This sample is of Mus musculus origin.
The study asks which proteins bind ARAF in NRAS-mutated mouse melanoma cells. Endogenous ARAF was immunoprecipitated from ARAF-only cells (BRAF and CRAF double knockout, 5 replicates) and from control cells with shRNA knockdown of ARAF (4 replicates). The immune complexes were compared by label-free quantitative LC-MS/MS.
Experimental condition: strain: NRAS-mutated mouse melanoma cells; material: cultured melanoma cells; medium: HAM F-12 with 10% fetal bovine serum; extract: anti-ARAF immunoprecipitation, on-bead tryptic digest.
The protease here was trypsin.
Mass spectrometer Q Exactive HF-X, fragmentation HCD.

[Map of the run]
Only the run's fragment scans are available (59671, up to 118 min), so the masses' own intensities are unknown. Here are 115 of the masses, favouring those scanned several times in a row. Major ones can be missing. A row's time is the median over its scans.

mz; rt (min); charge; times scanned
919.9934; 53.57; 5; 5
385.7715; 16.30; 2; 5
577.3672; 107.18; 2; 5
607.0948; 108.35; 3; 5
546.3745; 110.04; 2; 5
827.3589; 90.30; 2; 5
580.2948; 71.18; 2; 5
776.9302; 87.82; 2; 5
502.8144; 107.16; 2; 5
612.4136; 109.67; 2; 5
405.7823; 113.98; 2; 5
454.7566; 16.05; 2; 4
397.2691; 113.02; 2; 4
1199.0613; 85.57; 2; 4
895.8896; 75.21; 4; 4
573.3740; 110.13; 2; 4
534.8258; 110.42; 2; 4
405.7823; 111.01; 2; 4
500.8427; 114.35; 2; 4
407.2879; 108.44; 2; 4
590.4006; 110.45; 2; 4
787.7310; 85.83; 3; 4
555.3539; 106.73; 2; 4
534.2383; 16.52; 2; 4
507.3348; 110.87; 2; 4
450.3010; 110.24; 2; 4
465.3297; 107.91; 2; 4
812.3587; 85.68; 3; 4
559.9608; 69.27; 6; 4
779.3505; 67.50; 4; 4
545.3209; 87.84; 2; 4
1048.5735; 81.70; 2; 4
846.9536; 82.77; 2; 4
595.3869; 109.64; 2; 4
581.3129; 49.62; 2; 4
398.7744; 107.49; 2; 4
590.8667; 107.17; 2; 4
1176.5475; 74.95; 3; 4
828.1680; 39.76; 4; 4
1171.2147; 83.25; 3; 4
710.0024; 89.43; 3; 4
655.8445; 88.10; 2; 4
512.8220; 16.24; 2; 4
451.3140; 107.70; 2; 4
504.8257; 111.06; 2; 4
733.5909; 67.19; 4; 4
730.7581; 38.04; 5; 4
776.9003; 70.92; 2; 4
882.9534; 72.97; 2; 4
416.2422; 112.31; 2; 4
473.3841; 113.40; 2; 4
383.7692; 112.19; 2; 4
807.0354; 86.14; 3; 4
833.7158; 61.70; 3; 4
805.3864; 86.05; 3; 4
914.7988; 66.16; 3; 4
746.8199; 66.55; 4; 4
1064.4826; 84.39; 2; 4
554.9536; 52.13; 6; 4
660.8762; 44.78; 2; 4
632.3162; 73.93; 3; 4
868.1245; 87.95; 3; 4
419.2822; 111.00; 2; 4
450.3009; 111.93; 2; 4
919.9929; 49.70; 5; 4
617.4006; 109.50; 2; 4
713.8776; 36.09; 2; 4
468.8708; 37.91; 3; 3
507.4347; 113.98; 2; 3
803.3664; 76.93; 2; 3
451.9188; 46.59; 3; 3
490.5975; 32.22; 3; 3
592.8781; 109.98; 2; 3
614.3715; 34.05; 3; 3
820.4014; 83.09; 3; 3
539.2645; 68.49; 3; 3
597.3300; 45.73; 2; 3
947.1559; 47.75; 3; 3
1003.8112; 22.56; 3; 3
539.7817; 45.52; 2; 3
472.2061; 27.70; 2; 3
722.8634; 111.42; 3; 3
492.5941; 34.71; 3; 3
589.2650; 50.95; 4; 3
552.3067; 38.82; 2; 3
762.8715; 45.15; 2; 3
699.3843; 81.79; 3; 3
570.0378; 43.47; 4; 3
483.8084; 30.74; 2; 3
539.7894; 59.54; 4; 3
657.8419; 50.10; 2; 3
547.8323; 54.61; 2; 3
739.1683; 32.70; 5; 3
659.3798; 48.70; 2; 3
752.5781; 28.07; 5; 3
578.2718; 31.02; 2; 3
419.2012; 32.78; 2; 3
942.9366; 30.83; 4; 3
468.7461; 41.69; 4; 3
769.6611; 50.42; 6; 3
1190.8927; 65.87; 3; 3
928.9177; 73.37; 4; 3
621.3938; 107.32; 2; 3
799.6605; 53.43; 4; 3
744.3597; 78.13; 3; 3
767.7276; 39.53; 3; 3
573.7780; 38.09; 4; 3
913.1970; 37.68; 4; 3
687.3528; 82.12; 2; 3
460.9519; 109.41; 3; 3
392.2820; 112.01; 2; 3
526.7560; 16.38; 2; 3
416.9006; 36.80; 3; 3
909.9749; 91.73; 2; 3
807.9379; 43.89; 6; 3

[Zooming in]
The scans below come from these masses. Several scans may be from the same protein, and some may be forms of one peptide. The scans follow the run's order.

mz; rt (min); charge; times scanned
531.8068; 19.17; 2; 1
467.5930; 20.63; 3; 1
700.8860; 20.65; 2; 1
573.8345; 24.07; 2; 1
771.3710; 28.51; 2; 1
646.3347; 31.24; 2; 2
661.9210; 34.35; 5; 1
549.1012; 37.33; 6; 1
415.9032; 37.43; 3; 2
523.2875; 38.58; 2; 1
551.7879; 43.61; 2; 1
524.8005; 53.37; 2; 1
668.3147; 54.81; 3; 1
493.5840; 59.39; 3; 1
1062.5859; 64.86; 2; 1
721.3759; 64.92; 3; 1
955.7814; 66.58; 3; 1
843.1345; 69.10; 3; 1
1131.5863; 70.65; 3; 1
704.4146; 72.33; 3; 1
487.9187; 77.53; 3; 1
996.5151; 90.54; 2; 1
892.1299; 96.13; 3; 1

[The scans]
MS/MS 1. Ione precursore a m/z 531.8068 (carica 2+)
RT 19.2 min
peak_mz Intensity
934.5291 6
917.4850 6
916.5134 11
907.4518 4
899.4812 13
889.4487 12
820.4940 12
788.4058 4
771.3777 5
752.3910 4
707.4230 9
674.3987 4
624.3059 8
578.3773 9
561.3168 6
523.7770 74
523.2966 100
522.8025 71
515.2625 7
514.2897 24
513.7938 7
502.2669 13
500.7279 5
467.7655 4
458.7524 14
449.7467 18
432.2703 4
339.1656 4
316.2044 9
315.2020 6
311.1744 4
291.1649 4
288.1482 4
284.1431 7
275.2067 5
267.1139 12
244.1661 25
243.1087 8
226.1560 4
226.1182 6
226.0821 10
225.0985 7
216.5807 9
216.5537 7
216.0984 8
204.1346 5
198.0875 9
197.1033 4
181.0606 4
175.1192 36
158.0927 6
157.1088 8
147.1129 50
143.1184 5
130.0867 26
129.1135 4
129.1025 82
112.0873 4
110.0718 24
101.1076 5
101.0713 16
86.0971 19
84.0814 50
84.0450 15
Possible sequences: {"QNLERFKK": "99%"}
Source protein: ATP-dependent RNA helicase DDX1 (Ddx1, Q91VR5)
Labelled peaks:
- imm. E-18, 84.0450
- imm. K-17, 84.0814
- imm. L/I, 86.0971
- a1, 101.0713
- imm. K, 101.1076
- imm. R-17, 112.0873
- y1-18, 129.1025
- imm. R, 129.1135
- y1-17, 130.0867
- y1, 147.1129
- b2-18, 225.0985
- b2-17, 226.0821
- b2, 243.1087
- y2, 275.2067
- b3-17, 339.1656
- int(RFK), 432.2703
- b7-18^2, 449.7467
- b7^2, 458.7524
- precursor-18^2, 522.8025
- precursor-17^2, 523.2966
- int(ERFK), 561.3168
- y4, 578.3773
- b5-17, 624.3059
- y5, 707.4230
- b6-17, 771.3777
- b6, 788.4058
- y6, 820.4940
- b7-17, 899.4812
- b7, 916.5134
- y7, 934.5291

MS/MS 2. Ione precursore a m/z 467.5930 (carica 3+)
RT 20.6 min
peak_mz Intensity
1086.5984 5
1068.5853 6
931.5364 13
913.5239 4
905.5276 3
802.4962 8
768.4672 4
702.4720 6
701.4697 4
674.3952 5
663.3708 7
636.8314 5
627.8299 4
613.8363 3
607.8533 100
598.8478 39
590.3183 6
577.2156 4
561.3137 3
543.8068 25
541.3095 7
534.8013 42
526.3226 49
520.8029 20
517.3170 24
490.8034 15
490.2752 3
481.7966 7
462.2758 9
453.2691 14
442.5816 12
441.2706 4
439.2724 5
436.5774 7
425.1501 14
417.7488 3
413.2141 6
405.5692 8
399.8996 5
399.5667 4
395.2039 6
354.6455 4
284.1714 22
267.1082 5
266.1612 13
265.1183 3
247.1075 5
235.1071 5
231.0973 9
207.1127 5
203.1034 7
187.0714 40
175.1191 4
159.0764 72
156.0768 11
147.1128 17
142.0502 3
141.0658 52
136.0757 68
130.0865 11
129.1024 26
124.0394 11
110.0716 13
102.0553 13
Possible sequences: {"GEYAVRAIKEHK": "99%"}
Source protein: ATP-dependent RNA helicase DDX1 (Ddx1, Q91VR5)
Labelled peaks:
- imm. E, 102.0553
- imm. H, 110.0716
- y1-18, 129.1024
- y1-17, 130.0865
- imm. Y, 136.0757
- y1, 147.1128
- a2, 159.0764
- b2, 187.0714
- y3^2, 207.1127
- int(YA), 235.1071
- y2-18, 266.1612
- int(EH), 267.1082
- y2, 284.1714
- y3-18, 395.2039
- y10^3, 405.5692
- y3, 413.2141
- y7^2, 441.2706
- y8-18^2, 481.7966
- int(YAVR), 490.2752
- y8^2, 490.8034
- y9-18^2, 517.3170
- y9^2, 526.3226
- y4, 541.3095
- y10-18^2, 598.8478
- y10^2, 607.8533
- b11^2, 627.8299
- y11-18^2, 663.3708

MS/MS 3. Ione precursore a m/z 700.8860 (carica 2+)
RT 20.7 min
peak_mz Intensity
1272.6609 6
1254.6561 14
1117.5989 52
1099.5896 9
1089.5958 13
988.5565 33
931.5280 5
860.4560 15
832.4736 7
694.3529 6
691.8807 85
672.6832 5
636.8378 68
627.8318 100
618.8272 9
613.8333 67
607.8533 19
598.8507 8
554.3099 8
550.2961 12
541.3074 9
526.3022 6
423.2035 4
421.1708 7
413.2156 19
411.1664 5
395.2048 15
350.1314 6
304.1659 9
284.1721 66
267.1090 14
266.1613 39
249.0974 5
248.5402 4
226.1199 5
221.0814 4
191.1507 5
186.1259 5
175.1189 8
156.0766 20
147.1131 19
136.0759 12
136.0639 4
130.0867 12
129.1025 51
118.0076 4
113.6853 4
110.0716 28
The same neutral mass as scan 2, at another charge and at about the same time. Shared peaks include scan 2's b11^2, y1, y2, y3, y4 and y10^2.
Possible sequences: {"GEYAVRAIKEHK": "99%"}
Source protein: ATP-dependent RNA helicase DDX1 (Ddx1, Q91VR5)
Labelled peaks:
- imm. H, 110.0716
- y1-18, 129.1025
- y1-17, 130.0867
- imm. Y, 136.0759
- y1, 147.1131
- int(EH-18), 249.0974
- y2-18, 266.1613
- int(EH), 267.1090
- y2, 284.1721
- b3, 350.1314
- y3-18, 395.2048
- y3, 413.2156
- b4, 421.1708
- y4, 541.3074
- b10-18^2, 550.2961
- y10-18^2, 598.8507
- y10^2, 607.8533
- b11-18^2, 618.8272
- b11^2, 627.8318
- precursor-18^2, 691.8807
- b8, 860.4560
- b9, 988.5565
- b10-18, 1099.5896
- b10, 1117.5989
- b11, 1254.6561

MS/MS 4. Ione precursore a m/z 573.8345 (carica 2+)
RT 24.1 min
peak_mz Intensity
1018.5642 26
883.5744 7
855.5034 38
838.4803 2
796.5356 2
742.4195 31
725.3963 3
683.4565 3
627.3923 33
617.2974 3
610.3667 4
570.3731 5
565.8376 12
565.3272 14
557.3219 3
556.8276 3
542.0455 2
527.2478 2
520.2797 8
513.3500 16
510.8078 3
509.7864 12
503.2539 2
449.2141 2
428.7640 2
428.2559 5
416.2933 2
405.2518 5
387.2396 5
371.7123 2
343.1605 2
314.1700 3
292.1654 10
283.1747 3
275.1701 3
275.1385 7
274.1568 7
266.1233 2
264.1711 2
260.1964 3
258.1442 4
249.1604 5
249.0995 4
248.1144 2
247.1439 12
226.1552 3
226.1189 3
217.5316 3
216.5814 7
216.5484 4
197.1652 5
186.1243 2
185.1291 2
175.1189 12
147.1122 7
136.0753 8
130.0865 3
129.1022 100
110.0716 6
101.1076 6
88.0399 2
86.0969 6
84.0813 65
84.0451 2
Possible sequences: {"KYIDNPKLR": "99%"}
Source protein: ATP-dependent RNA helicase DDX1 (Ddx1, Q91VR5)
Labelled peaks:
- imm. K-17, 84.0813
- imm. L/I, 86.0969
- imm. D, 88.0399
- a1, 101.1076
- imm. Y, 136.0753
- y1, 175.1189
- int(PK), 226.1552
- a2, 264.1711
- b2-18, 274.1568
- b2-17, 275.1385
- b2, 292.1654
- int(IDN), 343.1605
- y6^2, 371.7123
- b3-18, 387.2396
- b3, 405.2518
- y3, 416.2933
- y7^2, 428.2559
- b4-17, 503.2539
- y8^2, 509.7864
- y4, 513.3500
- b4, 520.2797
- y5-17, 610.3667
- b5-17, 617.2974
- y5, 627.3923
- y6-17, 725.3963
- y6, 742.4195
- y7-17, 838.4803
- y7, 855.5034
- y8, 1018.5642

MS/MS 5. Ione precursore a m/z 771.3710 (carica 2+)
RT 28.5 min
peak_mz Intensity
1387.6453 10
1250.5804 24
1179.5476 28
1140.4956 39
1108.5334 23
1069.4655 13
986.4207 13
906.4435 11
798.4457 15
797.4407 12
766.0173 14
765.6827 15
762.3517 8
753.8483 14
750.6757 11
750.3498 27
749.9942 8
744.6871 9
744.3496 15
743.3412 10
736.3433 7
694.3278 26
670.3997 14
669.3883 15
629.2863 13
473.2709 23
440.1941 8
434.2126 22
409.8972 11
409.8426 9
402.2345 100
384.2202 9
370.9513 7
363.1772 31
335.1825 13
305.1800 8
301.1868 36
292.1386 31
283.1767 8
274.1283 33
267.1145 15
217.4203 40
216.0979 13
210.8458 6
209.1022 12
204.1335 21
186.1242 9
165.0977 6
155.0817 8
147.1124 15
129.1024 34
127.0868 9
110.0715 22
Possible sequences: {"GPHAASDFSQAAPTGK": "99%"}
Source protein: Melanoma-associated antigen D1 (Maged1, Q9QYH6)
Labelled peaks:
- imm. H, 110.0715
- a2, 127.0868
- y1-18, 129.1024
- y1, 147.1124
- b2, 155.0817
- y2-18, 186.1242
- y2, 204.1335
- int(HA), 209.1022
- int(SQ), 216.0979
- b3-18, 274.1283
- b3, 292.1386
- y3, 305.1800
- a4, 335.1825
- b4, 363.1772
- y4-18, 384.2202
- y4, 402.2345
- b5, 434.2126
- y5, 473.2709
- y14^2, 694.3278
- precursor-18^2, 762.3517
- b11, 1069.4655
- y11, 1108.5334
- b12, 1140.4956
- y12, 1179.5476
- y13, 1250.5804
- y14, 1387.6453

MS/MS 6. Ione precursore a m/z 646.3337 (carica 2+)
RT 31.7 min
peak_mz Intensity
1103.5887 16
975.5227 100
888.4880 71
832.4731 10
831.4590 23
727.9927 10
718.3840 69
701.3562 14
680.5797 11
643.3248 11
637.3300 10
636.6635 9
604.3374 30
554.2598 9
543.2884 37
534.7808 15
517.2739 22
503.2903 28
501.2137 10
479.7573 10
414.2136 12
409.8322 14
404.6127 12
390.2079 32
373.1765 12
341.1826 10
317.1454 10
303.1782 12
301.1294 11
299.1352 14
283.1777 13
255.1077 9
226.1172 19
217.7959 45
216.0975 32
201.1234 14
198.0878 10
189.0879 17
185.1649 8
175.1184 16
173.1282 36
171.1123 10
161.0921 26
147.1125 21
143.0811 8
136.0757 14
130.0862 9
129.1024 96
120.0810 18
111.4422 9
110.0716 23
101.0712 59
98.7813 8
Possible sequences: {"TSQSGLNTLSQR": "99%"}
Source protein: Aurora kinase B (Aurkb, O70126)
Labelled peaks:
- imm. Q, 101.0712
- a2, 161.0921
- int(GL), 171.1123
- int(LS-28), 173.1282
- y1, 175.1184
- b2, 189.0879
- int(SQ-18), 198.0878
- int(LS), 201.1234
- int(SQ), 216.0975
- b3-18, 299.1352
- y2, 303.1782
- b3, 317.1454
- y3-17, 373.1765
- y3, 390.2079
- y9-17^2, 479.7573
- y4, 503.2903
- y10-18^2, 543.2884
- y5, 604.3374
- precursor-18^2, 637.3300
- y6-17, 701.3562
- y6, 718.3840
- y7, 831.4590
- y8, 888.4880
- y9, 975.5227
- y10, 1103.5887

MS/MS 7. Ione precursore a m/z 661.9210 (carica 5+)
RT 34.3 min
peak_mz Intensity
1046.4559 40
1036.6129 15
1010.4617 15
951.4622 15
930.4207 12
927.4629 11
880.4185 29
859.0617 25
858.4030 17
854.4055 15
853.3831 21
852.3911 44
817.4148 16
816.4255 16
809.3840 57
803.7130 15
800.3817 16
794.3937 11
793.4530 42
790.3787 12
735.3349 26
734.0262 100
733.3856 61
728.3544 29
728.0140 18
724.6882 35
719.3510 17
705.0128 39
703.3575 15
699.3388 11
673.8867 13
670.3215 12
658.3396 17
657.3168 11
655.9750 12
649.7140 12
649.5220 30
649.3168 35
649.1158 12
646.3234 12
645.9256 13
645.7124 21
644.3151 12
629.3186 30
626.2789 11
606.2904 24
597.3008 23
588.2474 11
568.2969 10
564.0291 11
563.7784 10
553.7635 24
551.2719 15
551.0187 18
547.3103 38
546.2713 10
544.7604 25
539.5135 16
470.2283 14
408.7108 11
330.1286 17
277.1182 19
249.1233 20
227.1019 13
Possible sequences: {"NHIRTDDVHAKDNTRPGANSPEM(ox)WSEAIK": "90%"}
Source protein: ATP-dependent RNA helicase DDX1 (Ddx1, Q91VR5)
Labelled peaks:
- int(DDV), 330.1286
- b9^2, 544.7604
- y5, 547.3103
- y9^2, 553.7635
- y16^3, 597.3008
- precursor-64^5, 649.1158
- precursor-64^5 13C, 649.3168
- precursor-64^5 13C2, 649.5220
- b19^3, 705.0128
- b6-18, 719.3510
- y6, 733.3856
- b20^3, 734.0262
- b14-18^2, 800.3817
- b14^2, 809.3840
- y7-64, 816.4255
- b7, 852.3911
- b23^3, 858.4030
- y7, 880.4185
- b16-17^2, 927.4629
- b8, 951.4622

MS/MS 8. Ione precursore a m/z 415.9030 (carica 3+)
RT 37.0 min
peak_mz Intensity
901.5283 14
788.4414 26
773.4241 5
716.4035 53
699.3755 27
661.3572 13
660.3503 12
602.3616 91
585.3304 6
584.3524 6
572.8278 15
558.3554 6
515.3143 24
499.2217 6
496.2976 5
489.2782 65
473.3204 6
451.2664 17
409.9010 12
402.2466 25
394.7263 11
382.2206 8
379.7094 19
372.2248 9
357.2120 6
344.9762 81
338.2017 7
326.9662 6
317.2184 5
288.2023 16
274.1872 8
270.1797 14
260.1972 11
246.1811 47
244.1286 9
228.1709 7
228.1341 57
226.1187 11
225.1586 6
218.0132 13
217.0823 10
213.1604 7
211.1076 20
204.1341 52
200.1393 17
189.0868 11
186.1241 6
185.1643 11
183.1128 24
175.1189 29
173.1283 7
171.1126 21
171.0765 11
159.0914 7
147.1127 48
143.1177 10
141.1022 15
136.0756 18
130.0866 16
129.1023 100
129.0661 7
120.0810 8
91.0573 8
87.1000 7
Possible sequences: {"TDKLWERLGK": "99%"}
Source protein: ATP-dependent RNA helicase DDX1 (Ddx1, Q91VR5)
Labelled peaks:
- y1-18, 129.1023
- y1-17, 130.0866
- y1, 147.1127
- imm. W, 159.0914
- y2-18, 186.1241
- a2, 189.0868
- y2, 204.1341
- b2, 217.0823
- y3, 317.2184
- int(DKL), 357.2120
- y9^3, 382.2206
- y6^2, 394.7263
- precursor-18^3, 409.9010
- y7^2, 451.2664
- y4, 473.3204
- y8^2, 515.3143
- y9^2, 572.8278
- y5-18, 584.3524
- y5-17, 585.3304
- y5, 602.3616
- y6, 788.4414
- y7, 901.5283

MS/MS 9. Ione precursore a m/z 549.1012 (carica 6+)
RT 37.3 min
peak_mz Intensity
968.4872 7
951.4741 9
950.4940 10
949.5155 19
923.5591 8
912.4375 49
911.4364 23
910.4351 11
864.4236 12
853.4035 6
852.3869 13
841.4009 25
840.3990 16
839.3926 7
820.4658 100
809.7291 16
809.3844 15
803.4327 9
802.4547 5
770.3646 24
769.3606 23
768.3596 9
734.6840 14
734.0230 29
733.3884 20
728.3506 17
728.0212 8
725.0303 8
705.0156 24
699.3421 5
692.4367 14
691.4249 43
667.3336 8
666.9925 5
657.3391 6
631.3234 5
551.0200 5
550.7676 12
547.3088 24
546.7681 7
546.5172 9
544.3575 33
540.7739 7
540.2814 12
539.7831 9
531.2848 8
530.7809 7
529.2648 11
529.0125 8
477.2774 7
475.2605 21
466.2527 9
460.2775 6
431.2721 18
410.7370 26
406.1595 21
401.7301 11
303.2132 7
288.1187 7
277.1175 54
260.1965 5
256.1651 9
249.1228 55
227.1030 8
Against scan 7, the neutral mass is about 16.01 Da lighter. Recurring here: that scan's b7, b8, b14^2, b19^3, b20^3, y5 and y6. Moved by the same mass: that scan's y7 to 864.4236.
Possible sequences: {"NHIRTDDVHAKDNTRPGANSPEMWSEAIK": "90%"}
Source protein: ATP-dependent RNA helicase DDX1 (Ddx1, Q91VR5)
Labelled peaks:
- y2, 260.1965
- y4, 460.2775
- y5, 547.3088
- b18^3, 666.9925
- b19^3, 705.0156
- y6, 733.3884
- b20^3, 734.0230
- y20^3, 734.6840
- b14^2, 809.3844
- b7, 852.3869
- y7, 864.4236
- b8, 951.4741
Probable co-eluting peptide: FEEFLQRK (2+), giving b2 277.1175, y2 303.2132, b3 406.1595, y3 431.2721, y4 544.3575, y5 691.4249, y6 820.4658

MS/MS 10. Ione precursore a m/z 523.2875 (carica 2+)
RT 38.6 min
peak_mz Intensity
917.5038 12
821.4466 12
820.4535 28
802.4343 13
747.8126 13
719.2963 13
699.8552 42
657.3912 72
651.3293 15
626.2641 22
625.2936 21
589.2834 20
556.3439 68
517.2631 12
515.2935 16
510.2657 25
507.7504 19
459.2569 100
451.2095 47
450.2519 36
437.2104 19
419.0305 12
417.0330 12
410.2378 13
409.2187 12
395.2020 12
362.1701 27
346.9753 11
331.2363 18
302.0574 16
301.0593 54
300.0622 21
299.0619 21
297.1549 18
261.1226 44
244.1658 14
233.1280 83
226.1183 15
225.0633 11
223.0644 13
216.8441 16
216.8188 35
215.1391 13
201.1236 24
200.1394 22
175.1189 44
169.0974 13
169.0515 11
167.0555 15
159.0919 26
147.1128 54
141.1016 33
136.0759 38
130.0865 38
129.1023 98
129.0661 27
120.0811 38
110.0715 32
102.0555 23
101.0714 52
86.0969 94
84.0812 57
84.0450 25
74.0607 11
Possible sequences: {"GAPYTPQALK": "99%"}
Source protein: Pleckstrin homology domain-containing family O member 1 (Plekho1, Q9JIY0)
Labelled peaks:
- imm. T, 74.0607
- imm. Q-17, 84.0450
- imm. K-17, 84.0812
- imm. L/I, 86.0969
- a2, 101.0714
- b2, 129.0661
- y1-18, 129.1023
- y1-17, 130.0865
- imm. Y, 136.0759
- y1, 147.1128
- b3, 226.1183
- int(PQA), 297.1549
- y3, 331.2363
- int(PYT), 362.1701
- int(PQAL), 410.2378
- y8-18^2, 450.2519
- y8^2, 459.2569
- y5, 556.3439
- y6, 657.3912
- y7, 820.4535
- y8, 917.5038

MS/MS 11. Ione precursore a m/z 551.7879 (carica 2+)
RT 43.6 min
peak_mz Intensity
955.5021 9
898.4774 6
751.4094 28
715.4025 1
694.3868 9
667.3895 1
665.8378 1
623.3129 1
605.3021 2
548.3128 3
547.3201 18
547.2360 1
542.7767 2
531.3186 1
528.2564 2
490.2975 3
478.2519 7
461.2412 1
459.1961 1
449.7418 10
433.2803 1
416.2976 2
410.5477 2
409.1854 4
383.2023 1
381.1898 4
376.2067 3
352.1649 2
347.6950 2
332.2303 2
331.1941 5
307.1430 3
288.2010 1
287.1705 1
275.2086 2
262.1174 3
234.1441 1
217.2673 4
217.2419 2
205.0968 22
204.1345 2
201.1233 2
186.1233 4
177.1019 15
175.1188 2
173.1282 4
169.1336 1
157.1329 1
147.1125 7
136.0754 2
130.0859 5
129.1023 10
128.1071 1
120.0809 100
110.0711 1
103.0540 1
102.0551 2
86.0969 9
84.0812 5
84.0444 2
Possible sequences: {"FGFGFGGTGKK": "99%"}
Source protein: ATP-dependent RNA helicase DDX1 (Ddx1, Q91VR5)
Labelled peaks:
- imm. K-17, 84.0812
- imm. F, 120.0809
- y1-18, 129.1023
- y1-17, 130.0859
- y1, 147.1125
- a2, 177.1019
- int(GK), 186.1233
- b2, 205.0968
- int(GFG), 262.1174
- y2, 275.2086
- int(TGK), 287.1705
- y3, 332.2303
- y7^2, 347.6950
- b3, 352.1649
- y8^2, 376.2067
- a4, 381.1898
- b4, 409.1854
- y4, 433.2803
- y9^2, 449.7418
- y10^2, 478.2519
- y5, 490.2975
- precursor-18^2, 542.7767
- y6, 547.3201
- y7, 694.3868
- y8, 751.4094
- y9, 898.4774
- y10, 955.5021

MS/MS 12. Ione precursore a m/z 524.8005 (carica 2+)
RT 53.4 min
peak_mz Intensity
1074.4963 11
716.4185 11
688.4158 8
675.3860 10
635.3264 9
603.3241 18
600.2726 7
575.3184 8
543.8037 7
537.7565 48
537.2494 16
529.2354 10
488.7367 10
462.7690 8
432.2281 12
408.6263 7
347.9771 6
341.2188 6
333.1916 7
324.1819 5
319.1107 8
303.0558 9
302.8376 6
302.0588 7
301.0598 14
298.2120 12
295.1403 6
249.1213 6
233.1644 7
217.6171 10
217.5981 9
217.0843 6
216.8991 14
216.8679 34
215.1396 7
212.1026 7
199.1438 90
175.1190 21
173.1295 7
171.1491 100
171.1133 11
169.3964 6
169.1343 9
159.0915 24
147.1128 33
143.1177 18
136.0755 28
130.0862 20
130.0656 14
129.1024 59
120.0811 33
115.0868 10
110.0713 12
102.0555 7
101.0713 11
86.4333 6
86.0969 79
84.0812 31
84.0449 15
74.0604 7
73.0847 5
Possible sequences: {"GIFREIWK": "98%"}
Source protein: Pleckstrin homology domain-containing family O member 1 (Plekho1, Q9JIY0)
Labelled peaks:
- imm. E-18, 84.0449
- imm. K-17, 84.0812
- imm. L/I, 86.0969
- imm. E, 102.0555
- imm. F, 120.0811
- y1-18, 129.1024
- y1-17, 130.0862
- a2, 143.1177
- y1, 147.1128
- imm. W, 159.0915
- b2, 171.1133
- y2, 333.1916
- y4, 575.3184
- b5, 603.3241

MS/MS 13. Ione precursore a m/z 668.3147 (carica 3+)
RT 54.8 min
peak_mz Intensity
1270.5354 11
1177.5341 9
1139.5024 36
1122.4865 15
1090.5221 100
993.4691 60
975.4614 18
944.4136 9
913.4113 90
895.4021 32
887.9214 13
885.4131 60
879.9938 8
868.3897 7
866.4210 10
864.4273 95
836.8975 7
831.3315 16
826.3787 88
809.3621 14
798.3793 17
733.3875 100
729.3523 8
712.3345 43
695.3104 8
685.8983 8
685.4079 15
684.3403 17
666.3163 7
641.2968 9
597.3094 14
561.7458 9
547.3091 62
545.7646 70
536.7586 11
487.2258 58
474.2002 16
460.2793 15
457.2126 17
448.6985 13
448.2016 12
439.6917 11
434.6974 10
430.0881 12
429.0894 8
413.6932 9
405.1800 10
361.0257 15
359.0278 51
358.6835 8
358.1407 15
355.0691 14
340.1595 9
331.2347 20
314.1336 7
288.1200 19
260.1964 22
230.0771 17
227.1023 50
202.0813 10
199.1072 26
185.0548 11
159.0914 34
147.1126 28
Relative to scan 9, the neutral mass is about 1286.64 Da lighter. Shared peaks include scan 9's y2, y4, y5, y6 and y7.
Possible sequences: {"DNTRPGANSPEMWSEAIK": "99%"}
Source protein: ATP-dependent RNA helicase DDX1 (Ddx1, Q91VR5)
Labelled peaks:
- y1, 147.1126
- imm. W, 159.0914
- int(PE-28), 199.1072
- a2, 202.0813
- int(PE), 227.1023
- b2, 230.0771
- y2, 260.1964
- int(SEA), 288.1200
- int(SPE), 314.1336
- y3, 331.2347
- int(PGAN), 340.1595
- int(PEM), 358.1407
- y6-17^2, 358.6835
- b8-17^2, 405.1800
- b8^2, 413.6932
- b9-18^2, 448.2016
- b9-17^2, 448.6985
- b9^2, 457.2126
- y4, 460.2793
- int(WSEA), 474.2002
- b4, 487.2258
- y9-18^2, 536.7586
- y9^2, 545.7646
- y5, 547.3091
- b11-17^2, 561.7458
- b6, 641.2968
- a7, 684.3403
- b7-17, 695.3104
- b7, 712.3345
- y6, 733.3875
- a8, 798.3793
- b8, 826.3787
- y7, 864.4273
- a9, 885.4131
- b9-18, 895.4021
- b9, 913.4113
- y8-18, 975.4614
- y8, 993.4691
- y9, 1090.5221
- b11-17, 1122.4865
- b11, 1139.5024
- b12, 1270.5354

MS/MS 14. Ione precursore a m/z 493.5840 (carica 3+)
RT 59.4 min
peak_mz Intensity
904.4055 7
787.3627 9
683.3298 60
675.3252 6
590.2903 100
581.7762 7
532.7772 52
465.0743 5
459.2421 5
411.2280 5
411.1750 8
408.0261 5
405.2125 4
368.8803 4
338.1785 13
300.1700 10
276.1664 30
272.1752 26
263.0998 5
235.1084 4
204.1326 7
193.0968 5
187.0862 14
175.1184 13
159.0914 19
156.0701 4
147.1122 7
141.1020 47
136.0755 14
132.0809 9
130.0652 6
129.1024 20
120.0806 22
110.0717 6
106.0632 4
Possible sequences: {"LWDFIENRETR": "99%"}
Source protein: E3 ubiquitin-protein ligase makorin-2 (Mkrn2, Q9ERV1)
Labelled peaks:
- imm. F, 120.0806
- imm. W, 159.0914
- y1, 175.1184
- int(DF-28), 235.1084
- int(DF), 263.0998
- a2, 272.1752
- y2, 276.1664
- b2, 300.1700
- y5^2, 338.1785
- y3, 405.2125
- y7^2, 459.2421
- y8^2, 532.7772
- y9-17^2, 581.7762
- y9^2, 590.2903
- y10^2, 683.3298
- y6-17, 787.3627

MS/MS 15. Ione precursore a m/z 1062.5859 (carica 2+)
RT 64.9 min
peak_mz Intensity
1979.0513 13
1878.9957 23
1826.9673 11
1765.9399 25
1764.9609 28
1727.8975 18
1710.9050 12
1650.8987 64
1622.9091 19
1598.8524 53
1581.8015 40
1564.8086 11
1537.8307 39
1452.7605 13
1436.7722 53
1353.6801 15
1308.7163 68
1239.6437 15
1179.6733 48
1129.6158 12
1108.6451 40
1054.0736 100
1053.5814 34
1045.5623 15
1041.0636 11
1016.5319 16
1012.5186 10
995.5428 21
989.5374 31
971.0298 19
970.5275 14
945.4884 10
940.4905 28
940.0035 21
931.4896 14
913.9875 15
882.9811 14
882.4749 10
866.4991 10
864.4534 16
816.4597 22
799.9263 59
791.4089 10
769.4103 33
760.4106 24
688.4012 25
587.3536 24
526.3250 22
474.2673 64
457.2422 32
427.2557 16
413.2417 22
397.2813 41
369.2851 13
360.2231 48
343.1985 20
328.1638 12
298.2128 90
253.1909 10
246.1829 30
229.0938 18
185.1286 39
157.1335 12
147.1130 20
Possible sequences: {"ALIVEPSRELAEQTLNNVK": "99%"}
Source protein: ATP-dependent RNA helicase DDX1 (Ddx1, Q91VR5)
Labelled peaks:
- y1, 147.1130
- a2, 157.1335
- b2, 185.1286
- int(NN), 229.0938
- y2, 246.1829
- b3, 298.2128
- int(NNV), 328.1638
- y3-17, 343.1985
- y3, 360.2231
- a4, 369.2851
- b4, 397.2813
- y4-17, 457.2422
- y4, 474.2673
- b5, 526.3250
- y5, 587.3536
- y6, 688.4012
- b14-18^2, 760.4106
- b14^2, 769.4103
- y14-17^2, 791.4089
- y14^2, 799.9263
- y7, 816.4597
- y15^2, 864.4534
- b8, 866.4991
- b16^2, 882.9811
- y16^2, 913.9875
- b17-17^2, 931.4896
- b17^2, 940.0035
- y8, 945.4884
- y17^2, 970.5275
- y17^2 13C, 971.0298
- b18^2, 989.5374
- b9, 995.5428
- y9, 1016.5319
- precursor-18^2, 1053.5814
- precursor-17^2, 1054.0736
- b10, 1108.6451
- y10, 1129.6158
- b11, 1179.6733
- b12, 1308.7163
- b13, 1436.7722
- b14, 1537.8307
- y14, 1598.8524
- a15, 1622.9091
- b15, 1650.8987
- y15, 1727.8975
- b16, 1764.9609
- y16, 1826.9673
- b17, 1878.9957

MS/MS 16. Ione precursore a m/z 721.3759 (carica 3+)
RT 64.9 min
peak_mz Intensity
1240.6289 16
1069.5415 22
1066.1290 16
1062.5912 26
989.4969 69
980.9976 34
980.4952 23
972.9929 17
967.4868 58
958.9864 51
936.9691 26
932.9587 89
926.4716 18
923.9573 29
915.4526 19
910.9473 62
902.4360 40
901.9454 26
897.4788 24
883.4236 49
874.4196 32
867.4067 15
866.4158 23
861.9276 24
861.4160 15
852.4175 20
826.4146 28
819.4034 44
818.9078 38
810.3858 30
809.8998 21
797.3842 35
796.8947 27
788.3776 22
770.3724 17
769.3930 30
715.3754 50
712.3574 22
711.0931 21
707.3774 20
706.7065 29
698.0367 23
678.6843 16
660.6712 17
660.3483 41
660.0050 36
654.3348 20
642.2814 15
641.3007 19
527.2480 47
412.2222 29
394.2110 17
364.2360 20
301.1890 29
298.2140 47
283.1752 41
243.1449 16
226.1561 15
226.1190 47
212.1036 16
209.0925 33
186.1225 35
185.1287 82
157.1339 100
Possible sequences: {"ALIVEPSRELAEQTLNNVK and a calcium ion in place of two protons (+37.947 Da), position not fixed by the fragments": "40%"}
Source protein: ATP-dependent RNA helicase DDX1 (Ddx1, Q91VR5), if the peptide is right
Labelled peaks:
- a2, 157.1339
- b2, 185.1287
- b3, 298.2140
- y17^3, 660.0050
- precursor-18^3, 715.3754
- y13^2, 770.3724
- b14^2, 788.3776
- y14-18^2, 809.8998
- y14-17^2, 810.3858
- y14^2, 818.9078
- y14^2 13C, 819.4034
- y15-18^2, 874.4196
- y15^2, 883.4236
- b16^2, 901.9454
- y16-18^2, 923.9573
- y16^2, 932.9587
- b17^2, 958.9864
- y17-18^2, 980.4952
- y17-17^2, 980.9976
- y17^2, 989.4969

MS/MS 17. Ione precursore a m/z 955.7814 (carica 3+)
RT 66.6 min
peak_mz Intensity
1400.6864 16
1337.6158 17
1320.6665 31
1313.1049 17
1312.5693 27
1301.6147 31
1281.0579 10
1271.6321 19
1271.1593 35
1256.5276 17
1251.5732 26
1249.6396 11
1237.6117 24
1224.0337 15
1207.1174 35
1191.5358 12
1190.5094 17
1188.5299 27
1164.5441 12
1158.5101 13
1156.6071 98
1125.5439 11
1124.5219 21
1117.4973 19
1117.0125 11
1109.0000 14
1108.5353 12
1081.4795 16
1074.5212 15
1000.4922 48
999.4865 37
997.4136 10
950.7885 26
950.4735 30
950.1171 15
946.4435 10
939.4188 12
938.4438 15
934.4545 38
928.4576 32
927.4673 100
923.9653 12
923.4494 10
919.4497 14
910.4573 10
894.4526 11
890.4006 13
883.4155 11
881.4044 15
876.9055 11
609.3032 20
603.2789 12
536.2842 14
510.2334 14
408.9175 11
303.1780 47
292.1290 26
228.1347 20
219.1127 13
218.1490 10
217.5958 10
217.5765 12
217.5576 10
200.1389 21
Possible sequences: unidentified

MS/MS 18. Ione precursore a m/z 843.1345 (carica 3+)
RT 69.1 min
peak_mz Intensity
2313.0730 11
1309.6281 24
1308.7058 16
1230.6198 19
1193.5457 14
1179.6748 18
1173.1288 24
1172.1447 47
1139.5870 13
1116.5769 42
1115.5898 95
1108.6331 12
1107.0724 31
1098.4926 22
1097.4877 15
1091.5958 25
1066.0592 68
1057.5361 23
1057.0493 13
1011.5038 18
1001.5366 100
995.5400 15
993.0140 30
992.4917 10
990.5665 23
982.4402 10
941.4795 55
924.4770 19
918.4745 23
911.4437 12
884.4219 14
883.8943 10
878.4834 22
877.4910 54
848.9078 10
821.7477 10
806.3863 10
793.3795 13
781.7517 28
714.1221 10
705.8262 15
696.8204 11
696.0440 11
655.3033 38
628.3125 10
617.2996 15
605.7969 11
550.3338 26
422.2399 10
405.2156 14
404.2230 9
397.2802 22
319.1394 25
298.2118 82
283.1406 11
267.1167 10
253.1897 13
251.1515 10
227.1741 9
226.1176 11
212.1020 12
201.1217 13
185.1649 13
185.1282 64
Compared with scan 15, the neutral mass is about 403.22 Da heavier. Recurring here: that scan's b2, b3, b4, b9, b10, b11 and b12. Moved by the same mass, divided by the ion's charge: scan 15's y1 to 550.3338 (y4 here), y4 to 877.4910 (y7 here), y5 to 990.5665 (y8 here), y14^2 to 1001.5366 (y17^2 here), y15^2 to 1066.0592 (y18^2 here).
Possible sequences: {"ALIVEPSRELAEQTLNNVKQFK": "99%"}
Source protein: ATP-dependent RNA helicase DDX1 (Ddx1, Q91VR5)
Labelled peaks:
- b2, 185.1282
- int(LI), 227.1741
- b3, 298.2118
- b4, 397.2802
- y3-17, 405.2156
- y3, 422.2399
- y4, 550.3338
- y7, 877.4910
- y8, 990.5665
- y17-17^2, 993.0140
- b9, 995.5400
- y17^2, 1001.5366
- y18-18^2, 1057.0493
- y18-17^2, 1057.5361
- y18^2, 1066.0592
- b10-17, 1091.5958
- y19-17^2, 1107.0724
- b10, 1108.6331
- y19^2, 1115.5898
- y20^2, 1172.1447
- b11, 1179.6748
- b12, 1308.7058

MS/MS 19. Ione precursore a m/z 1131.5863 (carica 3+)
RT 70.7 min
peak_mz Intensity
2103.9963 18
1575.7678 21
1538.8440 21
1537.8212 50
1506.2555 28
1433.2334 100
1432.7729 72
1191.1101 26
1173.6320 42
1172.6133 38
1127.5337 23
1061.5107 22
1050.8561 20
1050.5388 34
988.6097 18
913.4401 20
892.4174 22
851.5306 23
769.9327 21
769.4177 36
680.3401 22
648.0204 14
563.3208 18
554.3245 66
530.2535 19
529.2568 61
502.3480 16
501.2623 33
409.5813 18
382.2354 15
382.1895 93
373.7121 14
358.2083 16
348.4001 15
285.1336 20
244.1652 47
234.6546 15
Possible sequences: {"IMHFPTWVDLKGEDSVPDTVHHVVVPVNPK": "90%"}
Source protein: ATP-dependent RNA helicase DDX1 (Ddx1, Q91VR5)
Labelled peaks:
- y2, 244.1652
- int(HF), 285.1336
- y3, 358.2083
- b3, 382.1895
- a4, 501.2623
- b4, 529.2568
- y5, 554.3245
- y10^2, 563.3208
- y14^2, 769.4177
- y8, 851.5306
- b7, 913.4401
- y9, 988.6097
- b9, 1127.5337
- y22^2, 1191.1101
- y26^2, 1432.7729
- y27^2, 1506.2555
- y14, 1537.8212

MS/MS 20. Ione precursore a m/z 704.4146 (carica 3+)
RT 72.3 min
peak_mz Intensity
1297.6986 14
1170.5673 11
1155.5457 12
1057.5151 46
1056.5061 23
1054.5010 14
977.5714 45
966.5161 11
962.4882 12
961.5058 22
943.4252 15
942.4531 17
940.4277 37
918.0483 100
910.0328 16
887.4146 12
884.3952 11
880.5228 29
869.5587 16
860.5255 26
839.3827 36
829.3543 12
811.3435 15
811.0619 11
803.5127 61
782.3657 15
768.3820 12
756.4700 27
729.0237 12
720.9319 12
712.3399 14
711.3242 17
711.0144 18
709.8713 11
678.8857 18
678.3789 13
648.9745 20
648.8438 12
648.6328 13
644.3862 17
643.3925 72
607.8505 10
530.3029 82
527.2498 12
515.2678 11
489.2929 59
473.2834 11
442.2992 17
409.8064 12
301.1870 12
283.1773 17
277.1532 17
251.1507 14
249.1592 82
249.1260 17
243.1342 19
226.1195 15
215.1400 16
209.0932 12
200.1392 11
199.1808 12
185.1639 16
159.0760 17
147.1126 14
Possible sequences: {"YIDNPKLRELLIIGGVAAR": "90%"}
Source protein: ATP-dependent RNA helicase DDX1 (Ddx1, Q91VR5)
Labelled peaks:
- a2, 249.1592
- b2, 277.1532
- y5, 473.2834
- y6, 530.3029
- y7, 643.3925
- b11^2, 678.3789
- b11^2 13C, 678.8857
- y8, 756.4700
- y15^2, 803.5127
- y16^2, 860.5255
- y9, 869.5587
- y17^2, 918.0483

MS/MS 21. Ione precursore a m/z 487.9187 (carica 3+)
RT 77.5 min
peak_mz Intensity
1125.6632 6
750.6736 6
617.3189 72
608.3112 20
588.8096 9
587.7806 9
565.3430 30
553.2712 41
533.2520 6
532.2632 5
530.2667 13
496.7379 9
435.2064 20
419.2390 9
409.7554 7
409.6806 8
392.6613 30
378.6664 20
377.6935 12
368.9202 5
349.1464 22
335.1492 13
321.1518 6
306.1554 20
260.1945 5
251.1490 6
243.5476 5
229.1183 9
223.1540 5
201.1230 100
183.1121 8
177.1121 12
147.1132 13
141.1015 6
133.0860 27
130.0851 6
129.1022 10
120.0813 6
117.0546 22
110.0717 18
Possible sequences: {"DLGLAFEIPAHIK plus a calcium ion in place of two protons (+37.947 Da), site not determined": "90%"}
Source protein: ATP-dependent RNA helicase DDX1 (Ddx1, Q91VR5)
Labelled peaks:
- imm. H, 110.0717
- imm. F, 120.0813
- y1-18, 129.1022
- y1-17, 130.0851
- y1, 147.1132
- a2, 201.1230
- int(HI-28), 223.1540
- b2, 229.1183
- int(HI), 251.1490
- y2, 260.1945
- int(PAH), 306.1554
- int(IPAH), 419.2390
- y8^2, 496.7379
- y9^2, 532.2632
- y5, 565.3430
- y10^2, 588.8096
- y11-18^2, 608.3112
- b6, 617.3189

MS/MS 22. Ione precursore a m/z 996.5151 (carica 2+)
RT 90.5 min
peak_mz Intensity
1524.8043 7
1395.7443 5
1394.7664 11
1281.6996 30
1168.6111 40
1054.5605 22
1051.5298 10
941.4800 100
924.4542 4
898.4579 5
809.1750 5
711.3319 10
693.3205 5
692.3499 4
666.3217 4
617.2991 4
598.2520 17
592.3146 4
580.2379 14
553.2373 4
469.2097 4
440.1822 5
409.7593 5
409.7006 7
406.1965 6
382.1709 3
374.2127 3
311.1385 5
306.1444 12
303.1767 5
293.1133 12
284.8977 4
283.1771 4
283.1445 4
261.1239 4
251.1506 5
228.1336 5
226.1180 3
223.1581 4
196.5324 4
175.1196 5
Possible sequences: {"GNPEAEIKIFGNKAM(ox)QTK": "55%"}
Source protein: RNA helicase (Ddx43, D3Z6P9), if the peptide is right
Labelled peaks:
- b5, 469.2097
- b6-18, 580.2379
- b6, 598.2520
- b7-18, 693.3205
- b7, 711.3319
- y11, 1281.6996
- y12, 1394.7664

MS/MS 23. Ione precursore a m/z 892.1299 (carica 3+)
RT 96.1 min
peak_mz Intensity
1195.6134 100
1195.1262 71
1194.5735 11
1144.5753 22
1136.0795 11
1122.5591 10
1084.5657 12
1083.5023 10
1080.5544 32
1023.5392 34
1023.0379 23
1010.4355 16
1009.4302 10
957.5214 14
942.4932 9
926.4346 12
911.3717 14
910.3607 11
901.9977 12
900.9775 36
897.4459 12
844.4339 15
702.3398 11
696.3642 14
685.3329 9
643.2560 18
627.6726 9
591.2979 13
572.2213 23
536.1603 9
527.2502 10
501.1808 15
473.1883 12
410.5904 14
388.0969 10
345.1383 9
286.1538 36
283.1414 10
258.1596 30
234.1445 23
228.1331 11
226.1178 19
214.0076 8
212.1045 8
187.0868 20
Possible sequences: {"VWTQDMILQVDDRAVSLIDLESK": "90%"}
Source protein: Epidermal growth factor receptor kinase substrate 8 (Eps8, Q08509)
Labelled peaks:
- y2, 234.1445
- a2, 258.1596
- b2, 286.1538
- int(TQD), 345.1383
- y5, 591.2979
- y15^2, 844.4339
- y16^2, 900.9775
- y17^2, 957.5214
- y18^2, 1023.0379
- y18^2 13C, 1023.5392
- y19^2, 1080.5544
- y20-17^2, 1136.0795
- y20^2, 1144.5753
- y21^2, 1195.1262

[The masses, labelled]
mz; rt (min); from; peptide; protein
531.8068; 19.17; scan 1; QNLERFKK; Ddx1
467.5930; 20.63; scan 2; GEYAVRAIKEHK; Ddx1
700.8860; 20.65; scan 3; GEYAVRAIKEHK; Ddx1
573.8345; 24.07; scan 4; KYIDNPKLR; Ddx1
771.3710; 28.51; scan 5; GPHAASDFSQAAPTGK; Maged1
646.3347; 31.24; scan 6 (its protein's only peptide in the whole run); TSQSGLNTLSQR; Aurkb (rests on one peptide)
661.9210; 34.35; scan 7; NHIRTDDVHAKDNTRPGANSPEM(ox)WSEAIK; Ddx1
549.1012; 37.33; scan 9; NHIRTDDVHAKDNTRPGANSPEMWSEAIK; Ddx1
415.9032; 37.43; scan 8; TDKLWERLGK; Ddx1
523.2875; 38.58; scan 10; GAPYTPQALK; Plekho1
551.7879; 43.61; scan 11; FGFGFGGTGKK; Ddx1
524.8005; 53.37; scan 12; GIFREIWK; Plekho1
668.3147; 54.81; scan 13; DNTRPGANSPEMWSEAIK; Ddx1
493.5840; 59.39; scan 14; LWDFIENRETR; Mkrn2
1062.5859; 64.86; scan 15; ALIVEPSRELAEQTLNNVK; Ddx1
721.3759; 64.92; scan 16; ALIVEPSRELAEQTLNNVK, carrying a calcium ion in place of two protons (+37.947 Da) at an undetermined site (only a guess); Ddx1, if the peptide is right
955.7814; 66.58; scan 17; not assigned; -
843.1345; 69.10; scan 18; ALIVEPSRELAEQTLNNVKQFK; Ddx1
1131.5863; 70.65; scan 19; IMHFPTWVDLKGEDSVPDTVHHVVVPVNPK; Ddx1
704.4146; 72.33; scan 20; YIDNPKLRELLIIGGVAAR; Ddx1
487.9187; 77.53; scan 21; DLGLAFEIPAHIK plus a calcium ion in place of two protons (+37.947 Da), site not determined; Ddx1
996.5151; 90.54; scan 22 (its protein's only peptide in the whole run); GNPEAEIKIFGNKAM(ox)QTK (uncertain); Ddx43, if the peptide is right (rests on one peptide)
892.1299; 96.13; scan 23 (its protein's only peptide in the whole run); VWTQDMILQVDDRAVSLIDLESK; Eps8 (rests on one peptide)

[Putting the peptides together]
- Scans 1, 2, 3, 4, 7, 8, 9, 11, 13, 15, 18, 19, 20 and 21: 12 peptides of ATP-dependent RNA helicase DDX1 (Ddx1, Q91VR5). These scans cover residues 163-173, 211-223, 289-330, 422-490, 494-505 and 556-563 of its 740 residues. Scan 16 may belong here too.
- Scans 10 and 12: 2 peptides of Pleckstrin homology domain-containing family O member 1 (Plekho1, Q9JIY0). These scans cover residues 34-41 and 249-258 of its 408 residues.